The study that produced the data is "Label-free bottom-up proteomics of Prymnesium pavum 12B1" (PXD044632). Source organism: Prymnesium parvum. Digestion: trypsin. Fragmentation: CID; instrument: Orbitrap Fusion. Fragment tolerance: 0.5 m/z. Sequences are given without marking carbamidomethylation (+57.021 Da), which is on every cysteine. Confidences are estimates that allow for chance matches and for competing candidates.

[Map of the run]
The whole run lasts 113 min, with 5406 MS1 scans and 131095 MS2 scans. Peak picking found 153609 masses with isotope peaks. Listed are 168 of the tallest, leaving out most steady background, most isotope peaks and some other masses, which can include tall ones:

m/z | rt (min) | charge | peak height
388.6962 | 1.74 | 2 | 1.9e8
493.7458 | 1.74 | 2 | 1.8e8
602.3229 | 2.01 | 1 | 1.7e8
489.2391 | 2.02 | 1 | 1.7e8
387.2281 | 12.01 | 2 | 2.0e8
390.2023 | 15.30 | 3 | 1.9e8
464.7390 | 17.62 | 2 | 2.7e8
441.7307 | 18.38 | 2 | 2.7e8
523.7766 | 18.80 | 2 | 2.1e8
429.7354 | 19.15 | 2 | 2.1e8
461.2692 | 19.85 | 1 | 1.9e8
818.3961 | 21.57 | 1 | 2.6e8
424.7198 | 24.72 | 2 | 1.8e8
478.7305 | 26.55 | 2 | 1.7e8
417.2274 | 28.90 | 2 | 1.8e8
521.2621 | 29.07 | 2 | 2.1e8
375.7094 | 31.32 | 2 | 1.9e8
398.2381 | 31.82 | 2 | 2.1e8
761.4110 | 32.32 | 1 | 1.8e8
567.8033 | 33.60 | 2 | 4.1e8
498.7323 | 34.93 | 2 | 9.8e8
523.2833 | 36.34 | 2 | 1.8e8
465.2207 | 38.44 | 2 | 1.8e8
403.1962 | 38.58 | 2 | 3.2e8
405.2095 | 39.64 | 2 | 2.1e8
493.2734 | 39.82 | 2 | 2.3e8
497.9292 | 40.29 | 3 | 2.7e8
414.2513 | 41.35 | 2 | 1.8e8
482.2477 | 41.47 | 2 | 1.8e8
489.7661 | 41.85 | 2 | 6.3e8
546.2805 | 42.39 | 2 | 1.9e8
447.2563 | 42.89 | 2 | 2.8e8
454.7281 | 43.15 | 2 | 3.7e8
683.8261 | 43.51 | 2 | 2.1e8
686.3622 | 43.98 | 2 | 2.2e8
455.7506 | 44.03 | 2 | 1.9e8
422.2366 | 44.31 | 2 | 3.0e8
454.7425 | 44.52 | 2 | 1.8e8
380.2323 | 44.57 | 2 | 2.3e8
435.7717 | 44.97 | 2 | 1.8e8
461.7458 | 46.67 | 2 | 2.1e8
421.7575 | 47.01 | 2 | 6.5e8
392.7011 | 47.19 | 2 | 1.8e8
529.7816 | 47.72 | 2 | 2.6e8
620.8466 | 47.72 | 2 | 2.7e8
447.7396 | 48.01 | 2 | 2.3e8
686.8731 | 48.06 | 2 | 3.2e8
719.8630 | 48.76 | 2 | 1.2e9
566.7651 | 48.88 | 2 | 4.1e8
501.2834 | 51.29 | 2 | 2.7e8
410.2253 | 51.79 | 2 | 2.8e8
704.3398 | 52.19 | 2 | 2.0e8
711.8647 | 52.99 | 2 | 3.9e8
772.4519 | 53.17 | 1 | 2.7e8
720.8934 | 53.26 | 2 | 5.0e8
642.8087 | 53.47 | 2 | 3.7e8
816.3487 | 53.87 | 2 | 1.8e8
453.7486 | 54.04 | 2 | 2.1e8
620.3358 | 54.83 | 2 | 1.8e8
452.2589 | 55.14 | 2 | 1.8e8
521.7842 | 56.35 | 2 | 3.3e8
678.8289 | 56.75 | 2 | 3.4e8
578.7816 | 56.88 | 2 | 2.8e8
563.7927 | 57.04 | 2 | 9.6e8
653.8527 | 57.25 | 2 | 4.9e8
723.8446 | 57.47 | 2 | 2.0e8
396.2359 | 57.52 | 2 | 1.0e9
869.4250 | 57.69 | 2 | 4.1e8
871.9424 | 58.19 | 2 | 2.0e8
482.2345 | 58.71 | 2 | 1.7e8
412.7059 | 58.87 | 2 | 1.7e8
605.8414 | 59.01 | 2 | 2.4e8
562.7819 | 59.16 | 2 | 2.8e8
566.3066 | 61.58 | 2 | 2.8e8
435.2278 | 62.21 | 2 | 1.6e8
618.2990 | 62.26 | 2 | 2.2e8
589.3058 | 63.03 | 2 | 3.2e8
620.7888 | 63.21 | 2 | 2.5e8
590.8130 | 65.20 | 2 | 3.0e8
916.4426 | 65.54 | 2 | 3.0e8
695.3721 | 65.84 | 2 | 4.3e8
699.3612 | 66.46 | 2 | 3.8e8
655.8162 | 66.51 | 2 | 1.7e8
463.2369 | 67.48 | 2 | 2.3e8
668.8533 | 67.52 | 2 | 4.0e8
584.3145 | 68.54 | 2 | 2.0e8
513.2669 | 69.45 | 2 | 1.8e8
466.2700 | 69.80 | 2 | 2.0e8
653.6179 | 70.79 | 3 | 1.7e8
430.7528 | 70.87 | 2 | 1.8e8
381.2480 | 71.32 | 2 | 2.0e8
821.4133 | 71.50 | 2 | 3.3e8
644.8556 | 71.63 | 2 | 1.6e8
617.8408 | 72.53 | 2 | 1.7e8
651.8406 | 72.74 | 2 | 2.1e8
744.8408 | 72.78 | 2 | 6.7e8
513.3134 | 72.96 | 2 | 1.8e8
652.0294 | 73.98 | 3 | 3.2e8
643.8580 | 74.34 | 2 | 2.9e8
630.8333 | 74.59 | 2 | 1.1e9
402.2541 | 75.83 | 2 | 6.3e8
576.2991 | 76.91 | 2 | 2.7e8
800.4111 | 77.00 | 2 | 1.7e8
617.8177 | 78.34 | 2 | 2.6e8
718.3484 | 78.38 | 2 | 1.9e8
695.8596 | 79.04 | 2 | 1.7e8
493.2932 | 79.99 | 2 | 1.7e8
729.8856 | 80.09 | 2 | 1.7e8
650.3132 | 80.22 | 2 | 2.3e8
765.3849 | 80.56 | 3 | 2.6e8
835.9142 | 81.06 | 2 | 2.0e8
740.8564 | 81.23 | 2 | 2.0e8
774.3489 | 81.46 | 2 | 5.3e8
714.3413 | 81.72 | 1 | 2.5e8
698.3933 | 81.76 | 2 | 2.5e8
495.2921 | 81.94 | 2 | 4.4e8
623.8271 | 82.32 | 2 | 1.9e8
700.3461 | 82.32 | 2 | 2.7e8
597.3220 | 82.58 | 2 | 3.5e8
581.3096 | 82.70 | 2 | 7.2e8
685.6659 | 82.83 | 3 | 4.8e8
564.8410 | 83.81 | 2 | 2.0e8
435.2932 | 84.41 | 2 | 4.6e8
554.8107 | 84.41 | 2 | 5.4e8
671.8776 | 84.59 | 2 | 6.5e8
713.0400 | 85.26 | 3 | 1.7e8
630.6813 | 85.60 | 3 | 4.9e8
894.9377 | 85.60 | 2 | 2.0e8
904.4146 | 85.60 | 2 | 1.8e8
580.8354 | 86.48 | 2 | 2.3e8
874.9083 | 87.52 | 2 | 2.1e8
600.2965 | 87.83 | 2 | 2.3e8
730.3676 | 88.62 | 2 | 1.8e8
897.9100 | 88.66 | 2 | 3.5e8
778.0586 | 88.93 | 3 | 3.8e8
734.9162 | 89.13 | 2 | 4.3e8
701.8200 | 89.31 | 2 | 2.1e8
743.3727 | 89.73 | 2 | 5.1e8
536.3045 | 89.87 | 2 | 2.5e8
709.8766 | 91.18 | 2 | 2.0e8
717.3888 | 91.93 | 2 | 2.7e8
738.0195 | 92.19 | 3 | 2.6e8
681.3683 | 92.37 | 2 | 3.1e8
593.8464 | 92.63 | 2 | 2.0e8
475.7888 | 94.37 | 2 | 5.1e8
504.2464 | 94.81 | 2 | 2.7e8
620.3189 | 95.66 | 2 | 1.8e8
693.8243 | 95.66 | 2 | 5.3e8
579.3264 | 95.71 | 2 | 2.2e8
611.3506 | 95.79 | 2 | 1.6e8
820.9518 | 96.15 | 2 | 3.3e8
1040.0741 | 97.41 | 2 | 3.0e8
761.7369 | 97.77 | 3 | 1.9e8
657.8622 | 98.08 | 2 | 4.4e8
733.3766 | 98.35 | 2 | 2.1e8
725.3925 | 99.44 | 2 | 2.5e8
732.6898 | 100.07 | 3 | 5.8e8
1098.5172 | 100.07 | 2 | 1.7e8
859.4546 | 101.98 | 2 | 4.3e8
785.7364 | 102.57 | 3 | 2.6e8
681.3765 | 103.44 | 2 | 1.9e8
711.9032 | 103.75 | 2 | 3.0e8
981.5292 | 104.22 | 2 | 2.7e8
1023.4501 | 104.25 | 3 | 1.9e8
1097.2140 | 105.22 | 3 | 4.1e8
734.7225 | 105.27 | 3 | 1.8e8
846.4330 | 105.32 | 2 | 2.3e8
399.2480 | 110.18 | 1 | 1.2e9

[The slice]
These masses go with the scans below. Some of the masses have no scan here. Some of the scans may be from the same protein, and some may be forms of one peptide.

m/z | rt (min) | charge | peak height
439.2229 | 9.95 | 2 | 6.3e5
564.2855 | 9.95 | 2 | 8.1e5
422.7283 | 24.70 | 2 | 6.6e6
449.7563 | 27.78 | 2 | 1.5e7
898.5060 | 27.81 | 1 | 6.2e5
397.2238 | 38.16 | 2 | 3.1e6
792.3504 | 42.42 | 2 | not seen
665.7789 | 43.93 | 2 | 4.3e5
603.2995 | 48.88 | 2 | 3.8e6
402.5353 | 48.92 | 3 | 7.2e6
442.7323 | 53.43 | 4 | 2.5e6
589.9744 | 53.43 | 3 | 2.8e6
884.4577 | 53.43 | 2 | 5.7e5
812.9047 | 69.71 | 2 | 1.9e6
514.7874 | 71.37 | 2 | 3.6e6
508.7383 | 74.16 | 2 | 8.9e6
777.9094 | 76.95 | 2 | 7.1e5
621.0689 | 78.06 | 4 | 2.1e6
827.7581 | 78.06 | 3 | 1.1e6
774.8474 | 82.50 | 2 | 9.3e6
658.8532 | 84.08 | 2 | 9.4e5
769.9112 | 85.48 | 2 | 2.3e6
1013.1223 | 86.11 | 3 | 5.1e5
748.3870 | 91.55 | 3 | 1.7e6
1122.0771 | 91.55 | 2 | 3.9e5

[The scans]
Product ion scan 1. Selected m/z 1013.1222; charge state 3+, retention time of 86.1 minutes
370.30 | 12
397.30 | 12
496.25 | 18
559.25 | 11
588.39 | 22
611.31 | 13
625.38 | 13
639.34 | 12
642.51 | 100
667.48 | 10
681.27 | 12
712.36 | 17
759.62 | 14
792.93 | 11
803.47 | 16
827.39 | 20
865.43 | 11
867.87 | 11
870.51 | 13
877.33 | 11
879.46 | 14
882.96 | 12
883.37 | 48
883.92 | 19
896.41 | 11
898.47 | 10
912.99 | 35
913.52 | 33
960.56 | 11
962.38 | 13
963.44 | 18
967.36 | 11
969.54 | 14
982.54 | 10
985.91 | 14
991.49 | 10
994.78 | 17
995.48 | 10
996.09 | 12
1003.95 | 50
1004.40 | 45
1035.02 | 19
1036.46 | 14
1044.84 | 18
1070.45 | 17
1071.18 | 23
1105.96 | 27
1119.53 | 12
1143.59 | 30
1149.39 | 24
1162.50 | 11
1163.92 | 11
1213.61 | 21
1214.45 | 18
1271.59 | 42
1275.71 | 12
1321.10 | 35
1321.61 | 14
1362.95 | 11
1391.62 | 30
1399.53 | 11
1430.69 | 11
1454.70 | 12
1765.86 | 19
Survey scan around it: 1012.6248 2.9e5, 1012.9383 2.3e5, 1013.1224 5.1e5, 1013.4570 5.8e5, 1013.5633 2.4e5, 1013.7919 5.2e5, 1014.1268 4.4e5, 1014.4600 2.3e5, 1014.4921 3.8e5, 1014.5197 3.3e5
Proposed sequence: APEVVDTDAAEDPAAEGHILSMTEPNDSR
ID confidence: 0.99
Competing matches: none
From: Alpha/beta hydrolase fold-3 domain-containing protein (AB1Y20_002913, A0AB34J9C6)
Peak assignments:
b_4: 397.30
b_5: 496.25
y_5: 588.39
b_6: 611.31
b_7: 712.36
b_8: 827.39
b_18-18^2+: 879.46
b_9: 898.47
y_17^2+: 912.99
b_10: 969.54
y_19^2+: 1035.02
y_9: 1036.46
b_21^2+: 1044.84
y_20^2+ or a_11: 1070.45
y_21^2+: 1105.96
y_10: 1149.39
y_22^2+: 1163.92
b_12: 1213.61
b_12 13C: 1214.45
y_24^2+: 1271.59
y_25^2+: 1321.10
y_12: 1399.53

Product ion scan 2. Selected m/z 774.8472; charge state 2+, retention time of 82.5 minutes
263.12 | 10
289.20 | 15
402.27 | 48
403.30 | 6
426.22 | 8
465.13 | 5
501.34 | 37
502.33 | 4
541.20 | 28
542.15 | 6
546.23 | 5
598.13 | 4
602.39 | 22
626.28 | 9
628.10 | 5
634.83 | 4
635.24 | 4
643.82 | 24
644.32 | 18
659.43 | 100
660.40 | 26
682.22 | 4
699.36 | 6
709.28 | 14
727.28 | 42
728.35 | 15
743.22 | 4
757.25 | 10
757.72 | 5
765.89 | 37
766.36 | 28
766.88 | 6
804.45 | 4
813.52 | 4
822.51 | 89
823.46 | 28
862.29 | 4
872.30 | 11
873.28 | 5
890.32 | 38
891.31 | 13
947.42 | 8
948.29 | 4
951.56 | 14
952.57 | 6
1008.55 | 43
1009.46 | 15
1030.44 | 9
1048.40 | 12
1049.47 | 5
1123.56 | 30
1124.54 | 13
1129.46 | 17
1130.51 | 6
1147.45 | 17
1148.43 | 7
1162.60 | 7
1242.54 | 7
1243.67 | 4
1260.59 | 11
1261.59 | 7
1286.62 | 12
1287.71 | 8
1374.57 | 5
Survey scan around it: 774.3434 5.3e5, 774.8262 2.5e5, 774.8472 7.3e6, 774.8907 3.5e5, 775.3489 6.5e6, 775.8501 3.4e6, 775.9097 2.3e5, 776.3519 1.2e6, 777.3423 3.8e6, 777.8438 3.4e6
Proposed sequence: FDYDGEYGTVLNR
ID confidence: 0.99
Competing matches: none
From: NAD-dependent epimerase/dehydratase domain-containing protein (AB1Y20_016626, A0AB34ID10)
Peak assignments:
b_2: 263.12
y_2: 289.20
y_3: 402.27
y_3 13C: 403.30
b_3: 426.22
y_4: 501.34
y_4 13C: 502.33
b_4: 541.20
b_4 13C: 542.15
b_5: 598.13
y_5: 602.39
y_11-18^2+: 634.83
y_11^2+: 643.82
y_6: 659.43
y_6 13C: 660.40
a_6: 699.36
b_6-18: 709.28
b_6: 727.28
b_6 13C: 728.35
prec-18^2+: 765.89
y_7-18: 804.45
y_7: 822.51
y_7 13C: 823.46
a_7: 862.29
b_7-18: 872.30
b_7-18 13C: 873.28
b_7: 890.32
b_7 13C: 891.31
b_8: 947.42
b_8 13C: 948.29
y_8: 951.56
y_8 13C: 952.57
y_9: 1008.55
y_9 13C: 1009.46
b_9-18: 1030.44
b_9: 1048.40
b_9 13C: 1049.47
y_10: 1123.56
y_10 13C: 1124.54
b_10-18: 1129.46
b_10-18 13C: 1130.51
b_10: 1147.45
b_10 13C: 1148.43
b_11-18: 1242.54
b_11-18 13C: 1243.67
b_11: 1260.59
b_11 13C: 1261.59
y_11: 1286.62
y_11 13C: 1287.71
b_12: 1374.57

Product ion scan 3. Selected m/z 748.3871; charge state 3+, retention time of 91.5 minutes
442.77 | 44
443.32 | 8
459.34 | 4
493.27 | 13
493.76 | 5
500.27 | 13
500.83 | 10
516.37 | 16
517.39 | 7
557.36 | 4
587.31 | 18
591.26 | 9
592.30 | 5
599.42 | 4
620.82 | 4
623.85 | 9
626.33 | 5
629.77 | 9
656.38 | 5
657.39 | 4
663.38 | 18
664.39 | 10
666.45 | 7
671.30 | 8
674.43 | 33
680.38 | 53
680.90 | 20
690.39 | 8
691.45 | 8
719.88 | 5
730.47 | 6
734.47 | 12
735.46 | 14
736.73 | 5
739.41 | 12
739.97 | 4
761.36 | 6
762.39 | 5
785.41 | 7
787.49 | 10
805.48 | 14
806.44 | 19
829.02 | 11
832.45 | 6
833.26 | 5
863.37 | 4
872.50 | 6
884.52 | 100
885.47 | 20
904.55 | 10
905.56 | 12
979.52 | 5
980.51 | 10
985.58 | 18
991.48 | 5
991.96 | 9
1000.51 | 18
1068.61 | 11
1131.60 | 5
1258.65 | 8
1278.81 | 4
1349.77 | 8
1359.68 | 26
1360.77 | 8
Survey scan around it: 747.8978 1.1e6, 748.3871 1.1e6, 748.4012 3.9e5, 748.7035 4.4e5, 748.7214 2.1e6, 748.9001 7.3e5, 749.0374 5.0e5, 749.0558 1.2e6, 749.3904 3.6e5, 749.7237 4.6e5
Proposed sequence: KIDLELGCESLTPISSPEVR
ID confidence: 0.90
Competing matches: none
From: NAD-dependent epimerase/dehydratase domain-containing protein (AB1Y20_016626, A0AB34ID10)
Peak assignments:
y_8^2+: 442.77
y_9^2+: 493.27
y_4: 500.27
y_5: 587.31
b_5: 599.42
b_11-18^2+: 620.82
b_11^2+: 629.77
y_6-18: 656.38
y_6: 674.43
b_12^2+: 680.38
b_13-18^2+: 719.88
b_14^2+: 785.41
y_7: 787.49
b_15^2+: 829.02
b_16^2+: 872.50
y_8: 884.52
y_8 13C: 885.47
y_9: 985.58
b_11: 1258.65
b_12: 1359.68
b_12 13C: 1360.77

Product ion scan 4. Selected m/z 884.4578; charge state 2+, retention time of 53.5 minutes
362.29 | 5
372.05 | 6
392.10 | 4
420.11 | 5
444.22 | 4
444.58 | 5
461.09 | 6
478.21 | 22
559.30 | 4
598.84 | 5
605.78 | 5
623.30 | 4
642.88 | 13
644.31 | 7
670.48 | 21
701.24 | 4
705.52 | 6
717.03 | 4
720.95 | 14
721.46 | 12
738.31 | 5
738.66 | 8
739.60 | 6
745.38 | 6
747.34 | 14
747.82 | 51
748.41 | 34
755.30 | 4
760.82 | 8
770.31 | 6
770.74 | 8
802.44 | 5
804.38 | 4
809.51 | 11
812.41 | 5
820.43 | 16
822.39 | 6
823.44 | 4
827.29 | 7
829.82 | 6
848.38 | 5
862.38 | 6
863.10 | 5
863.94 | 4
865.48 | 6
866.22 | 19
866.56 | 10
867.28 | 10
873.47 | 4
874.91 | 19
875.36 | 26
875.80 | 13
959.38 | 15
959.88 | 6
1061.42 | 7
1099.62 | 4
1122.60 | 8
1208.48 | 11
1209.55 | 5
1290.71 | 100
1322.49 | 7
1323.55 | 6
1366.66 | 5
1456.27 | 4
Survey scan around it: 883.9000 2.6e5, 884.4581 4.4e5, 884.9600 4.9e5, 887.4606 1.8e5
Proposed sequence: NILHPAYPGSVYHATK
ID confidence: 0.90
Competing matches: none
From: NAD-dependent epimerase/dehydratase domain-containing protein (AB1Y20_016626, A0AB34ID10)
Peak assignments:
b_4: 478.21
b_7: 809.51
prec-18^2+: 875.36
y_9: 959.38
y_10: 1122.60
y_12: 1290.71

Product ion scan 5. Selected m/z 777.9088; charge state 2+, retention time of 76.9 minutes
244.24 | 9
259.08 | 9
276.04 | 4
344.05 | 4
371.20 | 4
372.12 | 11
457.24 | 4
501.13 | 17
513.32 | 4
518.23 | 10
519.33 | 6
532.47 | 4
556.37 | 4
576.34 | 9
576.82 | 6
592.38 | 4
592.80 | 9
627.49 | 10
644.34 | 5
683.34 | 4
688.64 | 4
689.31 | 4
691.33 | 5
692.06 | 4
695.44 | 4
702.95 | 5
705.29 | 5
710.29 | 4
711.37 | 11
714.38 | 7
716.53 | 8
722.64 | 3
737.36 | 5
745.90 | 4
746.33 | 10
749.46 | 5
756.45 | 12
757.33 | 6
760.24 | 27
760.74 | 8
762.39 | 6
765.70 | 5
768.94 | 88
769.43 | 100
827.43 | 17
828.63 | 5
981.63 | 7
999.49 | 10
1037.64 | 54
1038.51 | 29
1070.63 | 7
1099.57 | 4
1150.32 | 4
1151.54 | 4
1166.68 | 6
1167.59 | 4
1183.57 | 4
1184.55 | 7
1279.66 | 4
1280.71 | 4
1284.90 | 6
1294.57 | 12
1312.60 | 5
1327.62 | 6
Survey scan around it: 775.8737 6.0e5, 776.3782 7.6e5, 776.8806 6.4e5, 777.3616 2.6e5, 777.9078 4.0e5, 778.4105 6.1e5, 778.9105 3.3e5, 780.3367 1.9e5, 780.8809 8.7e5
Proposed sequence: QM[+15.9949]IEPIAEAVNVPK
ID confidence: 0.99
Competing matches: none
From: phosphoserine phosphatase (AB1Y20_007486, A0AB34IX60)
Peak assignments:
y_2: 244.24
b_2-17: 259.08
b_2: 276.04
b_3-18: 371.20
b_3-17: 372.12
y_4: 457.24
b_4-17: 501.13
b_4: 518.23
y_5: 556.37
y_6: 627.49
b_6-18: 710.29
b_6-17: 711.37
y_7: 756.45
y_7 13C: 757.33
prec-18^2+: 768.94
y_8: 827.43
y_8 13C: 828.63
b_9-18: 981.63
b_9: 999.49
y_10: 1037.64
y_10 13C: 1038.51
a_10: 1070.63
y_11: 1166.68
y_11 13C: 1167.59
y_12: 1279.66
b_12-17: 1294.57

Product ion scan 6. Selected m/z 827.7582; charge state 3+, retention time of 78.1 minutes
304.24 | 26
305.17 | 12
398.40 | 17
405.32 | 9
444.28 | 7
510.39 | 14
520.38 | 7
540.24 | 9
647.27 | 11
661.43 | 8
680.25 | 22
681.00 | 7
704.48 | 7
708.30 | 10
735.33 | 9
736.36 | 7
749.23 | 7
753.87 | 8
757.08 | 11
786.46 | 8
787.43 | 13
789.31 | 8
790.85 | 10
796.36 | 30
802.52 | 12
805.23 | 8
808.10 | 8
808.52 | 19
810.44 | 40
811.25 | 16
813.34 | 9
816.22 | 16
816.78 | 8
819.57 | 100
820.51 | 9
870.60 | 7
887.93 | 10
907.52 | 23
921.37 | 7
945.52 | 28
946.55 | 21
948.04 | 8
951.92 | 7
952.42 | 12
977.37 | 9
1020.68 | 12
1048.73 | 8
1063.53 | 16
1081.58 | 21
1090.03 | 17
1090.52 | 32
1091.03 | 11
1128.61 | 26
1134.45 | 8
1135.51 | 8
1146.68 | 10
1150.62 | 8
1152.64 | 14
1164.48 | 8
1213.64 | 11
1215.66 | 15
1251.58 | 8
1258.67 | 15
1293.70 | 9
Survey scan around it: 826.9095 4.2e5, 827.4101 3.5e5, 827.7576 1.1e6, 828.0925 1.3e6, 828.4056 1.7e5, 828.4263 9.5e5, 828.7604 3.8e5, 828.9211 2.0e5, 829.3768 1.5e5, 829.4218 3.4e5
Proposed sequence: ITDLHQGIVWGTNTPLTSKDER
ID confidence: 0.90
Competing matches: none
From: NAD-dependent epimerase/dehydratase domain-containing protein (AB1Y20_016626, A0AB34ID10)
Peak assignments:
y_2: 304.24
b_12^2+: 661.43
b_6: 708.30
y_6: 735.33
y_14^2+: 802.52
b_15-18^2+: 808.52
y_16^2+: 887.93
y_8: 945.52
y_8 13C: 946.55
y_17^2+: 951.92
b_9: 977.37
b_20^2+: 1090.03
y_20^2+: 1134.45
b_10-17: 1146.68

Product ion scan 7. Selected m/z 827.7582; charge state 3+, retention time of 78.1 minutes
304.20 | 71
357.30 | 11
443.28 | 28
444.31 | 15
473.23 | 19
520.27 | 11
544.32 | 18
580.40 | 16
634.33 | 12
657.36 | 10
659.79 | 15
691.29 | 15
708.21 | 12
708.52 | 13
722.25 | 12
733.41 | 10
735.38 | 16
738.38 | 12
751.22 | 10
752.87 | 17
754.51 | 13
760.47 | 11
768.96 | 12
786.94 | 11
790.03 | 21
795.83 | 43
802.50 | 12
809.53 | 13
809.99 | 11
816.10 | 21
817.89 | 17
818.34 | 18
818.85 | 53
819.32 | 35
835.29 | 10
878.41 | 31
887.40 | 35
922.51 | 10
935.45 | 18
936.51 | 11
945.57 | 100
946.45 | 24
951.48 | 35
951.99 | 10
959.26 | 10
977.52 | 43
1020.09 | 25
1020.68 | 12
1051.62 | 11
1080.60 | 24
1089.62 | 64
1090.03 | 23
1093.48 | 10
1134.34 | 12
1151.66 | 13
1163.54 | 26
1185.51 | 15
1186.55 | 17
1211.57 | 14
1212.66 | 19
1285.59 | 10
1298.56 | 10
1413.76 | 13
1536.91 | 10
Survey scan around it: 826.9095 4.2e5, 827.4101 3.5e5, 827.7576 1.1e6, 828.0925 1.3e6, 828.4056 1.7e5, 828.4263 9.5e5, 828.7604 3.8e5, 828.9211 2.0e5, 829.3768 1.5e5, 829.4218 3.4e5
The same precursor as scan 6 and at about the same time. The peaks in common include scan 6's b_9, b_20^2+, y_2, y_6, y_8, y_14^2+, y_17^2+ and y_20^2+.
Proposed sequence: ITDLHQGIVWGTNTPLTSKDER
ID confidence: 0.99
Competing matches: none
From: NAD-dependent epimerase/dehydratase domain-containing protein (AB1Y20_016626, A0AB34ID10)
Peak assignments:
y_2: 304.20
b_4: 443.28
y_8^2+: 473.23
b_5: 580.40
y_5: 634.33
y_12^2+: 659.79
b_6-17: 691.29
b_6: 708.52
y_6: 735.38
y_13^2+: 752.87
b_14^2+: 768.96
y_14^2+: 802.50
b_15^2+: 817.89
b_8: 878.41
y_16^2+: 887.40
y_8: 945.57
y_8 13C: 946.45
y_17^2+: 951.48
b_9: 977.52
y_18^2+: 1020.09
b_20-18^2+: 1080.60
b_20^2+: 1089.62
y_20^2+: 1134.34
b_10: 1163.54
b_14: 1536.91

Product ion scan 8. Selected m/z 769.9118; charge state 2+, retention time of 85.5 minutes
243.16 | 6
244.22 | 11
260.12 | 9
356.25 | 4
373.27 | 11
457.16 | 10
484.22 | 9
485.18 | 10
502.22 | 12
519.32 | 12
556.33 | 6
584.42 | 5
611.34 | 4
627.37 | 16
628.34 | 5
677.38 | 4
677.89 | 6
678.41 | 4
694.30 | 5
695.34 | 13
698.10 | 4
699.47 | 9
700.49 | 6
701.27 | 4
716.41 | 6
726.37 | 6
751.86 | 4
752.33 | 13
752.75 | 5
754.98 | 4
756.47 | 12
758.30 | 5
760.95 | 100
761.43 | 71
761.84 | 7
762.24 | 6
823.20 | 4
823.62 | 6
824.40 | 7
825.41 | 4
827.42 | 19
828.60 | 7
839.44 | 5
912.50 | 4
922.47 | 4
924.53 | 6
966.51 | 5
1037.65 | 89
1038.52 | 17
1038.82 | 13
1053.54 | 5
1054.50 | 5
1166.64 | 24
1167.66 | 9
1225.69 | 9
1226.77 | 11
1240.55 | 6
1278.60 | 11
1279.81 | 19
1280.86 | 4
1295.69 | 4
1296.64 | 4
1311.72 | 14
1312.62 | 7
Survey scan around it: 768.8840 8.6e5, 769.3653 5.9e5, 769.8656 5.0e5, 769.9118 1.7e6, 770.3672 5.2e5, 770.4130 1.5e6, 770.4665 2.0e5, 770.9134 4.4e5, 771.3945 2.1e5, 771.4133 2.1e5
Against scan 5, the neutral mass is about 15.99 Da lighter. Shared peaks include scan 5's y_4, y_5, y_6, y_7, y_8, y_10, y_11 and y_12. Moved by the same mass: scan 5's b_2 to 260.12, b_4 to 502.22.
Proposed sequence: QMIEPIAEAVNVPK
ID confidence: 0.99
Competing matches: none
From: phosphoserine phosphatase (AB1Y20_007486, A0AB34IX60)
Peak assignments:
b_2-17: 243.16
y_2: 244.22
b_2: 260.12
b_3-17: 356.25
b_3: 373.27
y_4: 457.16
b_4-18: 484.22
b_4-17: 485.18
b_4: 502.22
y_10^2+: 519.32
y_5: 556.33
y_6: 627.37
y_6 13C: 628.34
b_6-18: 694.30
b_6-17: 695.34
y_7: 756.47
prec-18^2+: 760.95
y_8: 827.42
y_8 13C: 828.60
b_8: 912.50
y_9-18: 922.47
b_9-17: 966.51
y_10: 1037.65
y_10 13C: 1038.52
y_11: 1166.64
y_11 13C: 1167.66
b_12-17: 1278.60
y_12: 1279.81
y_12 13C: 1280.86
b_12: 1295.69
b_12 13C: 1296.64

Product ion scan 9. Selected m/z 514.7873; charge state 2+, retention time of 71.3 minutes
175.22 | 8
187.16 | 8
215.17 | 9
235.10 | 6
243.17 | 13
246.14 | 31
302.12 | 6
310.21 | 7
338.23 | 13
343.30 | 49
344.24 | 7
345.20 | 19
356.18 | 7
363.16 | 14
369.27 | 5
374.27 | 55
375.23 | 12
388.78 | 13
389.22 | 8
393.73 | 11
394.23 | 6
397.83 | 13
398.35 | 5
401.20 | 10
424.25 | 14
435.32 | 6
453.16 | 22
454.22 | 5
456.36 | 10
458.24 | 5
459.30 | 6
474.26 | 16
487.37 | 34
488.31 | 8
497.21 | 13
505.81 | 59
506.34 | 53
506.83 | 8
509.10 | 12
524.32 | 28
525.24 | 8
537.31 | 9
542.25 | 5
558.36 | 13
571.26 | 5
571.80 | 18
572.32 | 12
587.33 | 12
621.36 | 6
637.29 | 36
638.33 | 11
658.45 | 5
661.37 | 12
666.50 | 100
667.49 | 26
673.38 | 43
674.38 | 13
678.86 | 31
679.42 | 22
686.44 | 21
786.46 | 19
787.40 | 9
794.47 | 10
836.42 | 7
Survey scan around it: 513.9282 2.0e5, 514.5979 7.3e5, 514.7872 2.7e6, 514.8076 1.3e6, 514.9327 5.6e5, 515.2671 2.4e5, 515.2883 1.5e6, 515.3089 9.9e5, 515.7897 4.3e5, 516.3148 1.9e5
Proposed sequence: ELIDALQAR
ID confidence: 0.99
Competing matches: none
From: phosphoserine phosphatase (AB1Y20_007486, A0AB34IX60)
Peak assignments:
y_1: 175.22
a_2: 215.17
b_2: 243.17
y_2: 246.14
b_3-18: 338.23
y_3: 374.27
y_3 13C: 375.23
y_7^2+: 393.73
b_4-18: 453.16
b_4-18 13C: 454.22
y_4: 487.37
y_4 13C: 488.31
prec-18^2+: 505.81
b_5-18: 524.32
b_5-18 13C: 525.24
b_5: 542.25
y_5: 558.36
b_6-18: 637.29
b_6-18 13C: 638.33
y_6: 673.38
y_6 13C: 674.38
y_7: 786.46
y_7 13C: 787.40
b_8-18: 836.42

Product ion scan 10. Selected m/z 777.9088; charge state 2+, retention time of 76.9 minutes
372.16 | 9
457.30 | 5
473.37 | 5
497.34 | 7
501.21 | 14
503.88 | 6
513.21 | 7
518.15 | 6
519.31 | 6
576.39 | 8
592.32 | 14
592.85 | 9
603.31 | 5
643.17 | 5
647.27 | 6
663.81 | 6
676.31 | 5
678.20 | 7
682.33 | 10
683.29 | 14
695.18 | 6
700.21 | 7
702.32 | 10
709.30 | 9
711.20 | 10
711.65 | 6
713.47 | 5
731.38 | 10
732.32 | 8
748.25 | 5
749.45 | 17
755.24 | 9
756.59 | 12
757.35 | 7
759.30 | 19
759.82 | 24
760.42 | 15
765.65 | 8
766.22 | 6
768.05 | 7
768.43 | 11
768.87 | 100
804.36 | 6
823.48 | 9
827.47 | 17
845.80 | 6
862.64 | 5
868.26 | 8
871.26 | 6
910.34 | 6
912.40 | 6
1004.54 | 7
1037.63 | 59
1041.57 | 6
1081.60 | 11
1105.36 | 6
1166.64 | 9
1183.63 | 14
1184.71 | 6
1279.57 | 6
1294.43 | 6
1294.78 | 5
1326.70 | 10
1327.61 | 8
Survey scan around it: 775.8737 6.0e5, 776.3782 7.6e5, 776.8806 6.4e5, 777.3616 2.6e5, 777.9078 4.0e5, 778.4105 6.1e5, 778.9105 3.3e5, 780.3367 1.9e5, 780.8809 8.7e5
Same precursor as scan 5 and at about the same time. The peaks in common include that scan's b_4, y_4, y_7, y_8, y_10 and y_11.
Proposed sequence: QM[+15.9949]IEPIAEAVNVPK
ID confidence: 0.99
Competing matches: none
From: phosphoserine phosphatase (AB1Y20_007486, A0AB34IX60)
Peak assignments:
b_3-17: 372.16
y_4: 457.30
b_4-17: 501.21
b_4: 518.15
b_6-17: 711.20
y_7: 756.59
prec-18^2+: 768.87
y_8: 827.47
b_8-18: 910.34
y_10: 1037.63
b_10-17: 1081.60
y_11: 1166.64
b_12-17: 1294.78

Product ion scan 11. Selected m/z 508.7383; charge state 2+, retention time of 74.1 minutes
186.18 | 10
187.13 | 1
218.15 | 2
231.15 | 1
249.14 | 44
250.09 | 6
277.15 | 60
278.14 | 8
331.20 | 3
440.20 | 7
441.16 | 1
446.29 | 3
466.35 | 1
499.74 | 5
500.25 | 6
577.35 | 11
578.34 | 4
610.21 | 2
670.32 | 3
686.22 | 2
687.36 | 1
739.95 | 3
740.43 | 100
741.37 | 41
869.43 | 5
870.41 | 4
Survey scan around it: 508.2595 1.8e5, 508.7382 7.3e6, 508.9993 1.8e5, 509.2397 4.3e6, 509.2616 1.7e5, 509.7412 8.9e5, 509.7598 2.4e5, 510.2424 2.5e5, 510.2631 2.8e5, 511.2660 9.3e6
Proposed sequence: FEYMDIAK
ID confidence: 0.99
Competing matches: none
From: NAD-dependent epimerase/dehydratase domain-containing protein (AB1Y20_016626, A0AB34ID10)
Peak assignments:
y_2: 218.15
a_2: 249.14
b_2: 277.15
y_3: 331.20
b_3: 440.20
b_3 13C: 441.16
y_4: 446.29
prec-18^2+: 499.74
y_5: 577.35
y_5 13C: 578.34
b_5: 686.22
b_5 13C: 687.36
y_6: 740.43
y_6 13C: 741.37
y_7: 869.43
b_7: 870.41

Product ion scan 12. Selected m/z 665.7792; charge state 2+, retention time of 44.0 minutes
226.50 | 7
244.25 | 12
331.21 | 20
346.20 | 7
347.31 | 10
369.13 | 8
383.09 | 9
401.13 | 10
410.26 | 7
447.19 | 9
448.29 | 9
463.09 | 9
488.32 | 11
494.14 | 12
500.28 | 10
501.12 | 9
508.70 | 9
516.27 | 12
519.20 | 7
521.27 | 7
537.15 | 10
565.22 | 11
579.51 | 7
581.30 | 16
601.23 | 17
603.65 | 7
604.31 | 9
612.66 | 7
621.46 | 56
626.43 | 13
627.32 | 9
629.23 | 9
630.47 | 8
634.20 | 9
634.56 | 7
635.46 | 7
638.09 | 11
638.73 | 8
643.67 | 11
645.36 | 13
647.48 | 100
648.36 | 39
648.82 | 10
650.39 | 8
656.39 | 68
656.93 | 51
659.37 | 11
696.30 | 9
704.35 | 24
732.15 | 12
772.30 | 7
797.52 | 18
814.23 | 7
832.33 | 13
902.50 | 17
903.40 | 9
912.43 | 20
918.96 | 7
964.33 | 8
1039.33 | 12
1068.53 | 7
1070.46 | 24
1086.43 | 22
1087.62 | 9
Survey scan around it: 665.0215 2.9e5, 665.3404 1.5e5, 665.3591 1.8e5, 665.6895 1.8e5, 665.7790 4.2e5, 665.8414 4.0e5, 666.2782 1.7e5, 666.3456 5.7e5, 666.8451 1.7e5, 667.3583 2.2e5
Proposed sequence: EMGTDESSYGVR
ID confidence: 0.99
Competing matches: none
From: Alpha/beta hydrolase fold-3 domain-containing protein (AB1Y20_002913, A0AB34J9C6)
Peak assignments:
y_3: 331.21
b_4-18: 401.13
y_4: 494.14
b_5-18: 516.27
y_5: 581.30
y_11^2+: 601.23
y_6-18: 650.39
prec-18^2+: 656.39
b_7-18: 732.15
y_7: 797.52
y_8: 912.43
b_10-18: 1039.33
y_10: 1070.46

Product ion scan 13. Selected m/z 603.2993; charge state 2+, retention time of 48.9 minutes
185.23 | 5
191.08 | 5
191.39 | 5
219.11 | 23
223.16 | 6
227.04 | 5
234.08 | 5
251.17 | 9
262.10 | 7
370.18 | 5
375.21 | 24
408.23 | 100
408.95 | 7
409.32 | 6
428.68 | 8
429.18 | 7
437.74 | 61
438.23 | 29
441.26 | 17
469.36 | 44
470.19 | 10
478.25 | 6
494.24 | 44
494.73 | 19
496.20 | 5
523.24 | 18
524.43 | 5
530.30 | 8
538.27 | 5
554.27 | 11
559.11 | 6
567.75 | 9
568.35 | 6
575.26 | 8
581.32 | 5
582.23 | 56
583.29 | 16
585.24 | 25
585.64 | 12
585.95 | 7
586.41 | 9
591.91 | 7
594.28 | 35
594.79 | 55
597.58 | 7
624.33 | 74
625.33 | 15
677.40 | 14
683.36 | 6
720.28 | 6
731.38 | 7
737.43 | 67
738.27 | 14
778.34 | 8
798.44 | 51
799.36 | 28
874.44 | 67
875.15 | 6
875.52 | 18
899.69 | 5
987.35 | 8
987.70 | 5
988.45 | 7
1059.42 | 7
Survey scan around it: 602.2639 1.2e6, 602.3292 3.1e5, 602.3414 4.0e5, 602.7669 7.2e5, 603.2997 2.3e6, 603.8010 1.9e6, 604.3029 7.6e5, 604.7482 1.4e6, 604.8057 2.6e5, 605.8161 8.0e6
Proposed sequence: AFIHITDTCK
ID confidence: 0.99
Competing matches: none
From: NAD-dependent epimerase/dehydratase domain-containing protein (AB1Y20_016626, A0AB34ID10)
Peak assignments:
a_2: 191.08
b_2: 219.11
y_3: 408.23
y_7^2+: 437.74
a_4: 441.26
b_4: 469.36
b_4 13C: 470.19
y_8^2+: 494.24
y_4: 523.24
y_4 13C: 524.43
y_9^2+: 567.75
b_5: 582.23
b_5 13C: 583.29
prec-18^2+: 594.79
y_5: 624.33
y_5 13C: 625.33
b_6: 683.36
y_6-17: 720.28
y_6: 737.43
y_6 13C: 738.27
b_7: 798.44
b_7 13C: 799.36
y_7: 874.44
b_9: 1059.42

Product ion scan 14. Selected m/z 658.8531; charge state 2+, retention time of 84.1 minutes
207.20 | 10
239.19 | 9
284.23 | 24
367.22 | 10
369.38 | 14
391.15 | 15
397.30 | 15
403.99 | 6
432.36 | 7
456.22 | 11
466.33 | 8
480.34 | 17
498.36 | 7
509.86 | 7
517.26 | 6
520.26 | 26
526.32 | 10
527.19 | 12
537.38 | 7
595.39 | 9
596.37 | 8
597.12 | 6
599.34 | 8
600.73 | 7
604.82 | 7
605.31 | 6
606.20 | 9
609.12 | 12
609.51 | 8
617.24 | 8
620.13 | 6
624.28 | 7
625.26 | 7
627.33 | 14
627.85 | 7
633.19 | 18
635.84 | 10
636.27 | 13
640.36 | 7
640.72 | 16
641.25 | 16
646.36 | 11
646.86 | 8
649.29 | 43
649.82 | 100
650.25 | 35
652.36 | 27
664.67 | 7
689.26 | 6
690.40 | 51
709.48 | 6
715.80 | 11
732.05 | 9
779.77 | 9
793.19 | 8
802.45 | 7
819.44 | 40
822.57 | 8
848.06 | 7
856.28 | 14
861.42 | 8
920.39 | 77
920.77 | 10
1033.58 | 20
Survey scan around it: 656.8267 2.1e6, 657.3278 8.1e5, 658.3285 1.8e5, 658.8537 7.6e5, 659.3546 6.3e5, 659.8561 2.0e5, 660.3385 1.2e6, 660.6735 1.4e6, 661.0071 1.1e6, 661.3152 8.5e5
Proposed sequence: LGLLTEGLESER
ID confidence: 0.99
Competing matches: none
From: Alpha/beta hydrolase fold-3 domain-containing protein (AB1Y20_002913, A0AB34J9C6)
Peak assignments:
b_3: 284.23
a_4: 369.38
y_3: 391.15
b_4: 397.30
b_5-18: 480.34
b_5: 498.36
y_9^2+: 517.26
y_4: 520.26
b_6-18: 609.51
b_6: 627.33
y_5: 633.19
prec-18^2+: 649.82
y_6: 690.40
y_7-17: 802.45
y_7: 819.44
y_8: 920.39
y_9: 1033.58

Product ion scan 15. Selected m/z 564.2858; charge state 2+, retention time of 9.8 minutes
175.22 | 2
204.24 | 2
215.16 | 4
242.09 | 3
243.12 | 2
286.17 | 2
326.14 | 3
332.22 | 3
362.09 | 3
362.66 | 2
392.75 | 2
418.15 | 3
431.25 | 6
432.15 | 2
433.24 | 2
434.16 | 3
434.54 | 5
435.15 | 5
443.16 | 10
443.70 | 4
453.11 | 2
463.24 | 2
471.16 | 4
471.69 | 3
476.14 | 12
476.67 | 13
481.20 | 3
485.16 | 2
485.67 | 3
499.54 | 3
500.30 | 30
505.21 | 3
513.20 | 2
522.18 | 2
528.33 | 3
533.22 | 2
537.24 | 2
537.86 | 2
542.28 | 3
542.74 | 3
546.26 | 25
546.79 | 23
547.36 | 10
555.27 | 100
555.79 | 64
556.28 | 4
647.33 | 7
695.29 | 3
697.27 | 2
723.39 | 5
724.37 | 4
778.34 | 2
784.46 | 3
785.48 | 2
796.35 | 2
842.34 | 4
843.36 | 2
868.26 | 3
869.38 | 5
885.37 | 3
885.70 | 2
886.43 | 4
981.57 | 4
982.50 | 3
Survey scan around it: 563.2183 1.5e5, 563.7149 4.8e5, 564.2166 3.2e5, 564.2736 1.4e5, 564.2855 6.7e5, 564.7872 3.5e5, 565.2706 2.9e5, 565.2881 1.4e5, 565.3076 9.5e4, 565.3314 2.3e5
Proposed sequence: EITHSEVGQK
ID confidence: 0.99
Competing matches: none
From: Translation initiation factor IF-3 (AB1Y20_004450, A0AB34J0A8)
Peak assignments:
a_2: 215.16
b_3-18: 326.14
y_3: 332.22
y_4: 431.25
y_4 13C: 432.15
y_8^2+: 443.16
b_4-18: 463.24
b_4: 481.20
y_5-18: 542.28
prec-18^2+: 555.27
y_6: 647.33
b_6: 697.27
b_7-18: 778.34
y_7: 784.46
y_7 13C: 785.48
b_7: 796.35
y_8: 885.37

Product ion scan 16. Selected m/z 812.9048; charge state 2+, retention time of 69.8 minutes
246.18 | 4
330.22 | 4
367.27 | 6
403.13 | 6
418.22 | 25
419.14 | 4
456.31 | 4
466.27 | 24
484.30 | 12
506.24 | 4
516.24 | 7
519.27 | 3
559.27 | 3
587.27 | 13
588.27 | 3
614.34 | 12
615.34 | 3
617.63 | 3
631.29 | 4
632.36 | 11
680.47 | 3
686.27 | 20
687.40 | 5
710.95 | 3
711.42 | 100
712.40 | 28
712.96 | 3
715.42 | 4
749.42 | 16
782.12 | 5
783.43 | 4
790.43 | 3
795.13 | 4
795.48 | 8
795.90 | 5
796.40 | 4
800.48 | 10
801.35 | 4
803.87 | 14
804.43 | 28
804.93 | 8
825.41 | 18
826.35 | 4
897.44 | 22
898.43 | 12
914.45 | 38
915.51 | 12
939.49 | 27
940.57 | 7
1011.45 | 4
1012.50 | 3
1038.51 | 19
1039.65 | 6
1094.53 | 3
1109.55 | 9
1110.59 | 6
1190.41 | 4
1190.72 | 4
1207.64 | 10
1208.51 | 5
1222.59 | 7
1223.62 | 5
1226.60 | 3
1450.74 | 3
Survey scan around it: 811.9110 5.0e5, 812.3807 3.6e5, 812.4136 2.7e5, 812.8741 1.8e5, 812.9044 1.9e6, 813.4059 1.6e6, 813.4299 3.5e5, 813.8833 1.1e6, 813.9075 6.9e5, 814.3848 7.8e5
Proposed sequence: CIELAVNNPPVGGER
ID confidence: 0.99
Competing matches: none
From: NAD-dependent epimerase/dehydratase domain-containing protein (AB1Y20_016626, A0AB34ID10)
Peak assignments:
a_2: 246.18
b_3: 403.13
y_4: 418.22
y_4 13C: 419.14
b_4: 516.24
a_5: 559.27
b_5: 587.27
b_5 13C: 588.27
y_6: 614.34
y_6 13C: 615.34
b_6: 686.27
b_6 13C: 687.40
y_7: 711.42
y_7 13C: 712.40
b_7-17: 783.43
b_7: 800.48
b_7 13C: 801.35
prec-18^2+: 803.87
y_8: 825.41
y_8 13C: 826.35
b_8-17: 897.44
b_8-17 13C: 898.43
b_8: 914.45
b_8 13C: 915.51
y_9: 939.49
y_9 13C: 940.57
b_9: 1011.45
b_9 13C: 1012.50
y_10: 1038.51
y_10 13C: 1039.65
y_11: 1109.55
y_11 13C: 1110.59
b_11-17: 1190.72
b_11: 1207.64
b_11 13C: 1208.51
y_12: 1222.59
y_12 13C: 1223.62
b_14: 1450.74

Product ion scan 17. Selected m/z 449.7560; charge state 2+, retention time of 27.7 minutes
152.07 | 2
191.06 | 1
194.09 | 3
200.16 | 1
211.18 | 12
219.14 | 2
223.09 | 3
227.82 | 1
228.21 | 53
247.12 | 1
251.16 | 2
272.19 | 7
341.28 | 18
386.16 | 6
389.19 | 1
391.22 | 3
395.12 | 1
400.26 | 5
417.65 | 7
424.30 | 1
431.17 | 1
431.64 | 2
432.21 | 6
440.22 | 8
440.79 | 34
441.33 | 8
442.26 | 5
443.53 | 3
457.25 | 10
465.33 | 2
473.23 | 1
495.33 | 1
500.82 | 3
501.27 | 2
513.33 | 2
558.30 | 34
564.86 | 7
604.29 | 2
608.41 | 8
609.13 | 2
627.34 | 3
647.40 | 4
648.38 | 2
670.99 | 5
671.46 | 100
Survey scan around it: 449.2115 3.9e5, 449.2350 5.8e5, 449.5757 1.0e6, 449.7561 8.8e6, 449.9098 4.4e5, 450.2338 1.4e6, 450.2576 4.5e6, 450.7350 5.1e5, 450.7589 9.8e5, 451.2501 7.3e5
Proposed sequence: VQLTANPR
ID confidence: 0.99
Competing matches: none
From: NAD-dependent epimerase/dehydratase domain-containing protein (AB1Y20_016626, A0AB34ID10)
Peak assignments:
b_2-17: 211.18
b_2: 228.21
y_2: 272.19
b_3: 341.28
y_3: 386.16
y_7^2+: 400.26
y_4-17: 440.22
prec-18^2+: 440.79
b_4: 442.26
y_4: 457.25
b_5: 513.33
y_5: 558.30
b_6: 627.34
y_6: 671.46

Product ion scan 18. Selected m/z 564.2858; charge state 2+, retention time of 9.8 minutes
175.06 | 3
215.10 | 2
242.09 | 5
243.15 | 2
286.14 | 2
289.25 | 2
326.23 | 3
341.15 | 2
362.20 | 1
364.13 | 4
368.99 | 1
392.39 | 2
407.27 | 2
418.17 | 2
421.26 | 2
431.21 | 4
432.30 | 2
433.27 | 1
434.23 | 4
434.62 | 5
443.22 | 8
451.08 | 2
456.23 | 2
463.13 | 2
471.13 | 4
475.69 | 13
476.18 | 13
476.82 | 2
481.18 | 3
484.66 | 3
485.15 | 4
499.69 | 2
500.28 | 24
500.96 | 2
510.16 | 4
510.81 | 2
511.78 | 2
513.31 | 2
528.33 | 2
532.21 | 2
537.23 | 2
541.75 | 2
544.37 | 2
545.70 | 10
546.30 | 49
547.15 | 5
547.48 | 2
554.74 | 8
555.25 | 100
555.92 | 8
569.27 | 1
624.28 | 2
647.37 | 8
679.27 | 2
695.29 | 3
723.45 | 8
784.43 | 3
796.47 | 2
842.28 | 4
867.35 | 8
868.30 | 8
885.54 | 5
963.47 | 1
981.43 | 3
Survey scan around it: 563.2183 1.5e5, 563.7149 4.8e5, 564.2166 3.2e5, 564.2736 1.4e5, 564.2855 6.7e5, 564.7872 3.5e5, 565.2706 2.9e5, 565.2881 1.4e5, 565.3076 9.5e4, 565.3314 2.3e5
The same precursor as scan 15 and at about the same time. The peaks in common include that scan's b_4, y_4, y_6, y_7, y_8 and y_8^2+.
Proposed sequence: EITHSEVGQK
ID confidence: 0.99
Competing matches: none
From: Translation initiation factor IF-3 (AB1Y20_004450, A0AB34J0A8)
Peak assignments:
a_2: 215.10
b_3-18: 326.23
y_4: 431.21
y_8^2+: 443.22
b_4: 481.18
prec-18^2+: 555.25
y_6: 647.37
y_7: 784.43
y_8-18: 867.35
y_8: 885.54

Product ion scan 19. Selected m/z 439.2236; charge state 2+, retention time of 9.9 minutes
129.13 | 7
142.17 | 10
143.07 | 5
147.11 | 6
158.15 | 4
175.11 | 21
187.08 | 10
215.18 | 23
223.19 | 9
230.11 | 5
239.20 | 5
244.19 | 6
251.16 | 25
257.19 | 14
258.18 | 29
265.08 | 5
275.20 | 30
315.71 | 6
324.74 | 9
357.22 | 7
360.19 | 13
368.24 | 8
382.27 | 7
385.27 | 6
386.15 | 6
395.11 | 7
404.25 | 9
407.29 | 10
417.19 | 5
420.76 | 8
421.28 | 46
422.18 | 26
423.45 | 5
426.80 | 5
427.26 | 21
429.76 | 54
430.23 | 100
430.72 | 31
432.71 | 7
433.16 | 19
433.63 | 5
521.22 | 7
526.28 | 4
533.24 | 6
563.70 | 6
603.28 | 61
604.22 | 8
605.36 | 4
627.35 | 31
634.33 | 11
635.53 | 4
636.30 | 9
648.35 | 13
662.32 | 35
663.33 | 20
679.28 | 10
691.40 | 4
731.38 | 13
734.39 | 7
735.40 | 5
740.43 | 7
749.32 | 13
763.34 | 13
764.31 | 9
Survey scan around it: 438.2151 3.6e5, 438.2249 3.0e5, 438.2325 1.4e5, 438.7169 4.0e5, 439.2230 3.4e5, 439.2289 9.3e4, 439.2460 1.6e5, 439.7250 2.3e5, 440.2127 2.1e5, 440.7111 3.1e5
Proposed sequence: QDLVM[+15.9949]QK
ID confidence: 0.99
Competing matches: none
From: Alpha/beta hydrolase fold-3 domain-containing protein (AB1Y20_002913, A0AB34J9C6)
Peak assignments:
y_1-18: 129.13
y_1: 147.11
b_2: 244.19
y_2-18: 257.19
y_2-17: 258.18
y_2: 275.20
b_3: 357.22
y_3-18: 404.25
y_3: 422.18
prec-18^2+: 430.23
y_4: 521.22
b_5: 603.28
b_5 13C: 604.22
y_5: 634.33
b_6: 731.38
y_6: 749.32

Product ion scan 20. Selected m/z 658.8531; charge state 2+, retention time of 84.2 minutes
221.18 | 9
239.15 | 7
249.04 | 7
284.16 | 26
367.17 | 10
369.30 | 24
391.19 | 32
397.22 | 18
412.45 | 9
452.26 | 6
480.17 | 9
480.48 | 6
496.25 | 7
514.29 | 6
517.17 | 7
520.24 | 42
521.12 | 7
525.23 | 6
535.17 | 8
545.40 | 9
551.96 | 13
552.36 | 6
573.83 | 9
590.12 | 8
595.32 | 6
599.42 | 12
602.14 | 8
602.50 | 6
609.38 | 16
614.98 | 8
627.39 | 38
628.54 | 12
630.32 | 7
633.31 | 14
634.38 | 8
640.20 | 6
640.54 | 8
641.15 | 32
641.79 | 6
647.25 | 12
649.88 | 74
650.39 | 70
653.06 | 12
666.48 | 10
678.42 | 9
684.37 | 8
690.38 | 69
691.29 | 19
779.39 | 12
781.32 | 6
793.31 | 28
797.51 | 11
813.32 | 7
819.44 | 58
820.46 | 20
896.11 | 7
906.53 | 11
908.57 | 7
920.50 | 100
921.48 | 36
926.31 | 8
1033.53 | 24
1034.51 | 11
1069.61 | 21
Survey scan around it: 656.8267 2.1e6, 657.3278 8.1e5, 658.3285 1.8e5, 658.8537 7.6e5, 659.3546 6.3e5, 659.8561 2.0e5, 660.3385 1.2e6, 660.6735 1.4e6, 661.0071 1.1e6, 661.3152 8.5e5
Same precursor as scan 14 and at about the same time. Recurring here: scan 14's b_6, y_3, y_4, y_5, y_6, y_7, y_8 and y_9.
Proposed sequence: LGLLTEGLESER
ID confidence: 0.99
Competing matches: none
From: Alpha/beta hydrolase fold-3 domain-containing protein (AB1Y20_002913, A0AB34J9C6)
Peak assignments:
b_3: 284.16
a_4: 369.30
y_3: 391.19
b_4: 397.22
b_5-18: 480.48
y_4: 520.24
y_4 13C: 521.12
y_10^2+: 573.83
a_6: 599.42
y_11^2+: 602.50
b_6-18: 609.38
b_6: 627.39
b_6 13C: 628.54
y_5: 633.31
prec-18^2+: 649.88
b_7-18: 666.48
b_7: 684.37
y_6: 690.38
y_6 13C: 691.29
b_8-18: 779.39
b_8: 797.51
y_7: 819.44
y_7 13C: 820.46
b_9-18: 908.57
y_8: 920.50
y_8 13C: 921.48
y_9: 1033.53
y_9 13C: 1034.51

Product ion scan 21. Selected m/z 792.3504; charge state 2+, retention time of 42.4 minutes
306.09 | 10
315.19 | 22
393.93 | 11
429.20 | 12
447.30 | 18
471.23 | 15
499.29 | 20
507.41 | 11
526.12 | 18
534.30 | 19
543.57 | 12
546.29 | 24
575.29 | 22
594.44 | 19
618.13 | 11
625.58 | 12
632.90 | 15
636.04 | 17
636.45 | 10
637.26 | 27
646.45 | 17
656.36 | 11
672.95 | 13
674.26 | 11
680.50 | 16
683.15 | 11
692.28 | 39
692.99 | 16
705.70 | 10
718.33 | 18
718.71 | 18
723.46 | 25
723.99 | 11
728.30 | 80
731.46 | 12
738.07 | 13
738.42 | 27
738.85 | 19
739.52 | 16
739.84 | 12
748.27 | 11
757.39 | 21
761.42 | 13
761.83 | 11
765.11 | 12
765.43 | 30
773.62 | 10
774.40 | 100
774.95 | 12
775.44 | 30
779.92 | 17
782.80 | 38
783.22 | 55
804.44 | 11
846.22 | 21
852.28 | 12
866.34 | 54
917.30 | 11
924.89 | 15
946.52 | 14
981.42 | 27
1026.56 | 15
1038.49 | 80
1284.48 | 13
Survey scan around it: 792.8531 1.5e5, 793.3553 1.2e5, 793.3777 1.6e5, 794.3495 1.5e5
Proposed sequence: TVVM[+15.9949]VGDGATDM[+15.9949]EAR
ID confidence: 0.99
Competing matches: none
From: phosphoserine phosphatase (AB1Y20_007486, A0AB34IX60)
Peak assignments:
b_4-18: 429.20
b_4: 447.30
b_5: 546.29
a_6: 575.29
y_5: 637.26
y_13^2+: 692.28
b_7: 718.33
y_6: 738.42
b_8-18: 757.39
prec-18^2+: 783.22
y_8: 866.34
y_9: 981.42
y_10: 1038.49
y_12: 1284.48

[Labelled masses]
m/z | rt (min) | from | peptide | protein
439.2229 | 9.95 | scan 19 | QDLVM[+15.9949]QK | Alpha/beta hydrolase fold-3 domain-containing protein (A0AB34J9C6)
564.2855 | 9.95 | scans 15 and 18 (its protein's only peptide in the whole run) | EITHSEVGQK | Translation initiation factor IF-3 (A0AB34J0A8) (rests on one peptide)
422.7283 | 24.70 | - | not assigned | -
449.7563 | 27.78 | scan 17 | VQLTANPR | NAD-dependent epimerase/dehydratase domain-containing protein (A0AB34ID10)
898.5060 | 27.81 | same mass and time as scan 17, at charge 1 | VQLTANPR | NAD-dependent epimerase/dehydratase domain-containing protein (A0AB34ID10)
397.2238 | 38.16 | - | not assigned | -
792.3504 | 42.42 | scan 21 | TVVM[+15.9949]VGDGATDM[+15.9949]EAR | phosphoserine phosphatase (A0AB34IX60)
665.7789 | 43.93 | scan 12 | EMGTDESSYGVR | Alpha/beta hydrolase fold-3 domain-containing protein (A0AB34J9C6)
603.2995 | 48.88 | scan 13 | AFIHITDTCK | NAD-dependent epimerase/dehydratase domain-containing protein (A0AB34ID10)
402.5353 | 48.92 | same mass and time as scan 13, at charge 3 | AFIHITDTCK | NAD-dependent epimerase/dehydratase domain-containing protein (A0AB34ID10)
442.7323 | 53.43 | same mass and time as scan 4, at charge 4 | NILHPAYPGSVYHATK | NAD-dependent epimerase/dehydratase domain-containing protein (A0AB34ID10)
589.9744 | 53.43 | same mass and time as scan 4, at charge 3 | NILHPAYPGSVYHATK | NAD-dependent epimerase/dehydratase domain-containing protein (A0AB34ID10)
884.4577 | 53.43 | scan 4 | NILHPAYPGSVYHATK | NAD-dependent epimerase/dehydratase domain-containing protein (A0AB34ID10)
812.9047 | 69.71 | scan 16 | CIELAVNNPPVGGER | NAD-dependent epimerase/dehydratase domain-containing protein (A0AB34ID10)
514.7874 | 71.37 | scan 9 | ELIDALQAR | phosphoserine phosphatase (A0AB34IX60)
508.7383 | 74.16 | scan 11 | FEYMDIAK | NAD-dependent epimerase/dehydratase domain-containing protein (A0AB34ID10)
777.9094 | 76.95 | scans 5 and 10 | QM[+15.9949]IEPIAEAVNVPK | phosphoserine phosphatase (A0AB34IX60)
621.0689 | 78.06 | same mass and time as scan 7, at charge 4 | ITDLHQGIVWGTNTPLTSKDER | NAD-dependent epimerase/dehydratase domain-containing protein (A0AB34ID10)
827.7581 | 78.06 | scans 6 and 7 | ITDLHQGIVWGTNTPLTSKDER | NAD-dependent epimerase/dehydratase domain-containing protein (A0AB34ID10)
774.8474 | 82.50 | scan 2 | FDYDGEYGTVLNR | NAD-dependent epimerase/dehydratase domain-containing protein (A0AB34ID10)
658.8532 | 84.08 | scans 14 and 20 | LGLLTEGLESER | Alpha/beta hydrolase fold-3 domain-containing protein (A0AB34J9C6)
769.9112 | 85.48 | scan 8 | QMIEPIAEAVNVPK | phosphoserine phosphatase (A0AB34IX60)
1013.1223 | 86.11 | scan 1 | APEVVDTDAAEDPAAEGHILSMTEPNDSR | Alpha/beta hydrolase fold-3 domain-containing protein (A0AB34J9C6)
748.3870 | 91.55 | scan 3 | KIDLELGCESLTPISSPEVR | NAD-dependent epimerase/dehydratase domain-containing protein (A0AB34ID10)
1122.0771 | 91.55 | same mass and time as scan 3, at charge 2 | KIDLELGCESLTPISSPEVR | NAD-dependent epimerase/dehydratase domain-containing protein (A0AB34ID10)

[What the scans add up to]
- Scans 1, 12, 14, 19 and 20: 4 peptides of Alpha/beta hydrolase fold-3 domain-containing protein (AB1Y20_002913, A0AB34J9C6). These scans cover residues 467-473, 575-586, 866-877 and 1130-1158 of its 1917 residues.
- Scans 2, 3, 4, 6, 7, 11, 13, 16 and 17: 8 peptides of NAD-dependent epimerase/dehydratase domain-containing protein (AB1Y20_016626, A0AB34ID10). These scans cover residues 87-106, 120-127, 224-239, 257-278, 283-295, 317-341 and 369-376 of its 454 residues.
- Scans 5, 8, 9, 10 and 21: 3 peptides of phosphoserine phosphatase (AB1Y20_007486, A0AB34IX60). These scans cover residues 121-129, 142-155 and 201-215 of its 255 residues.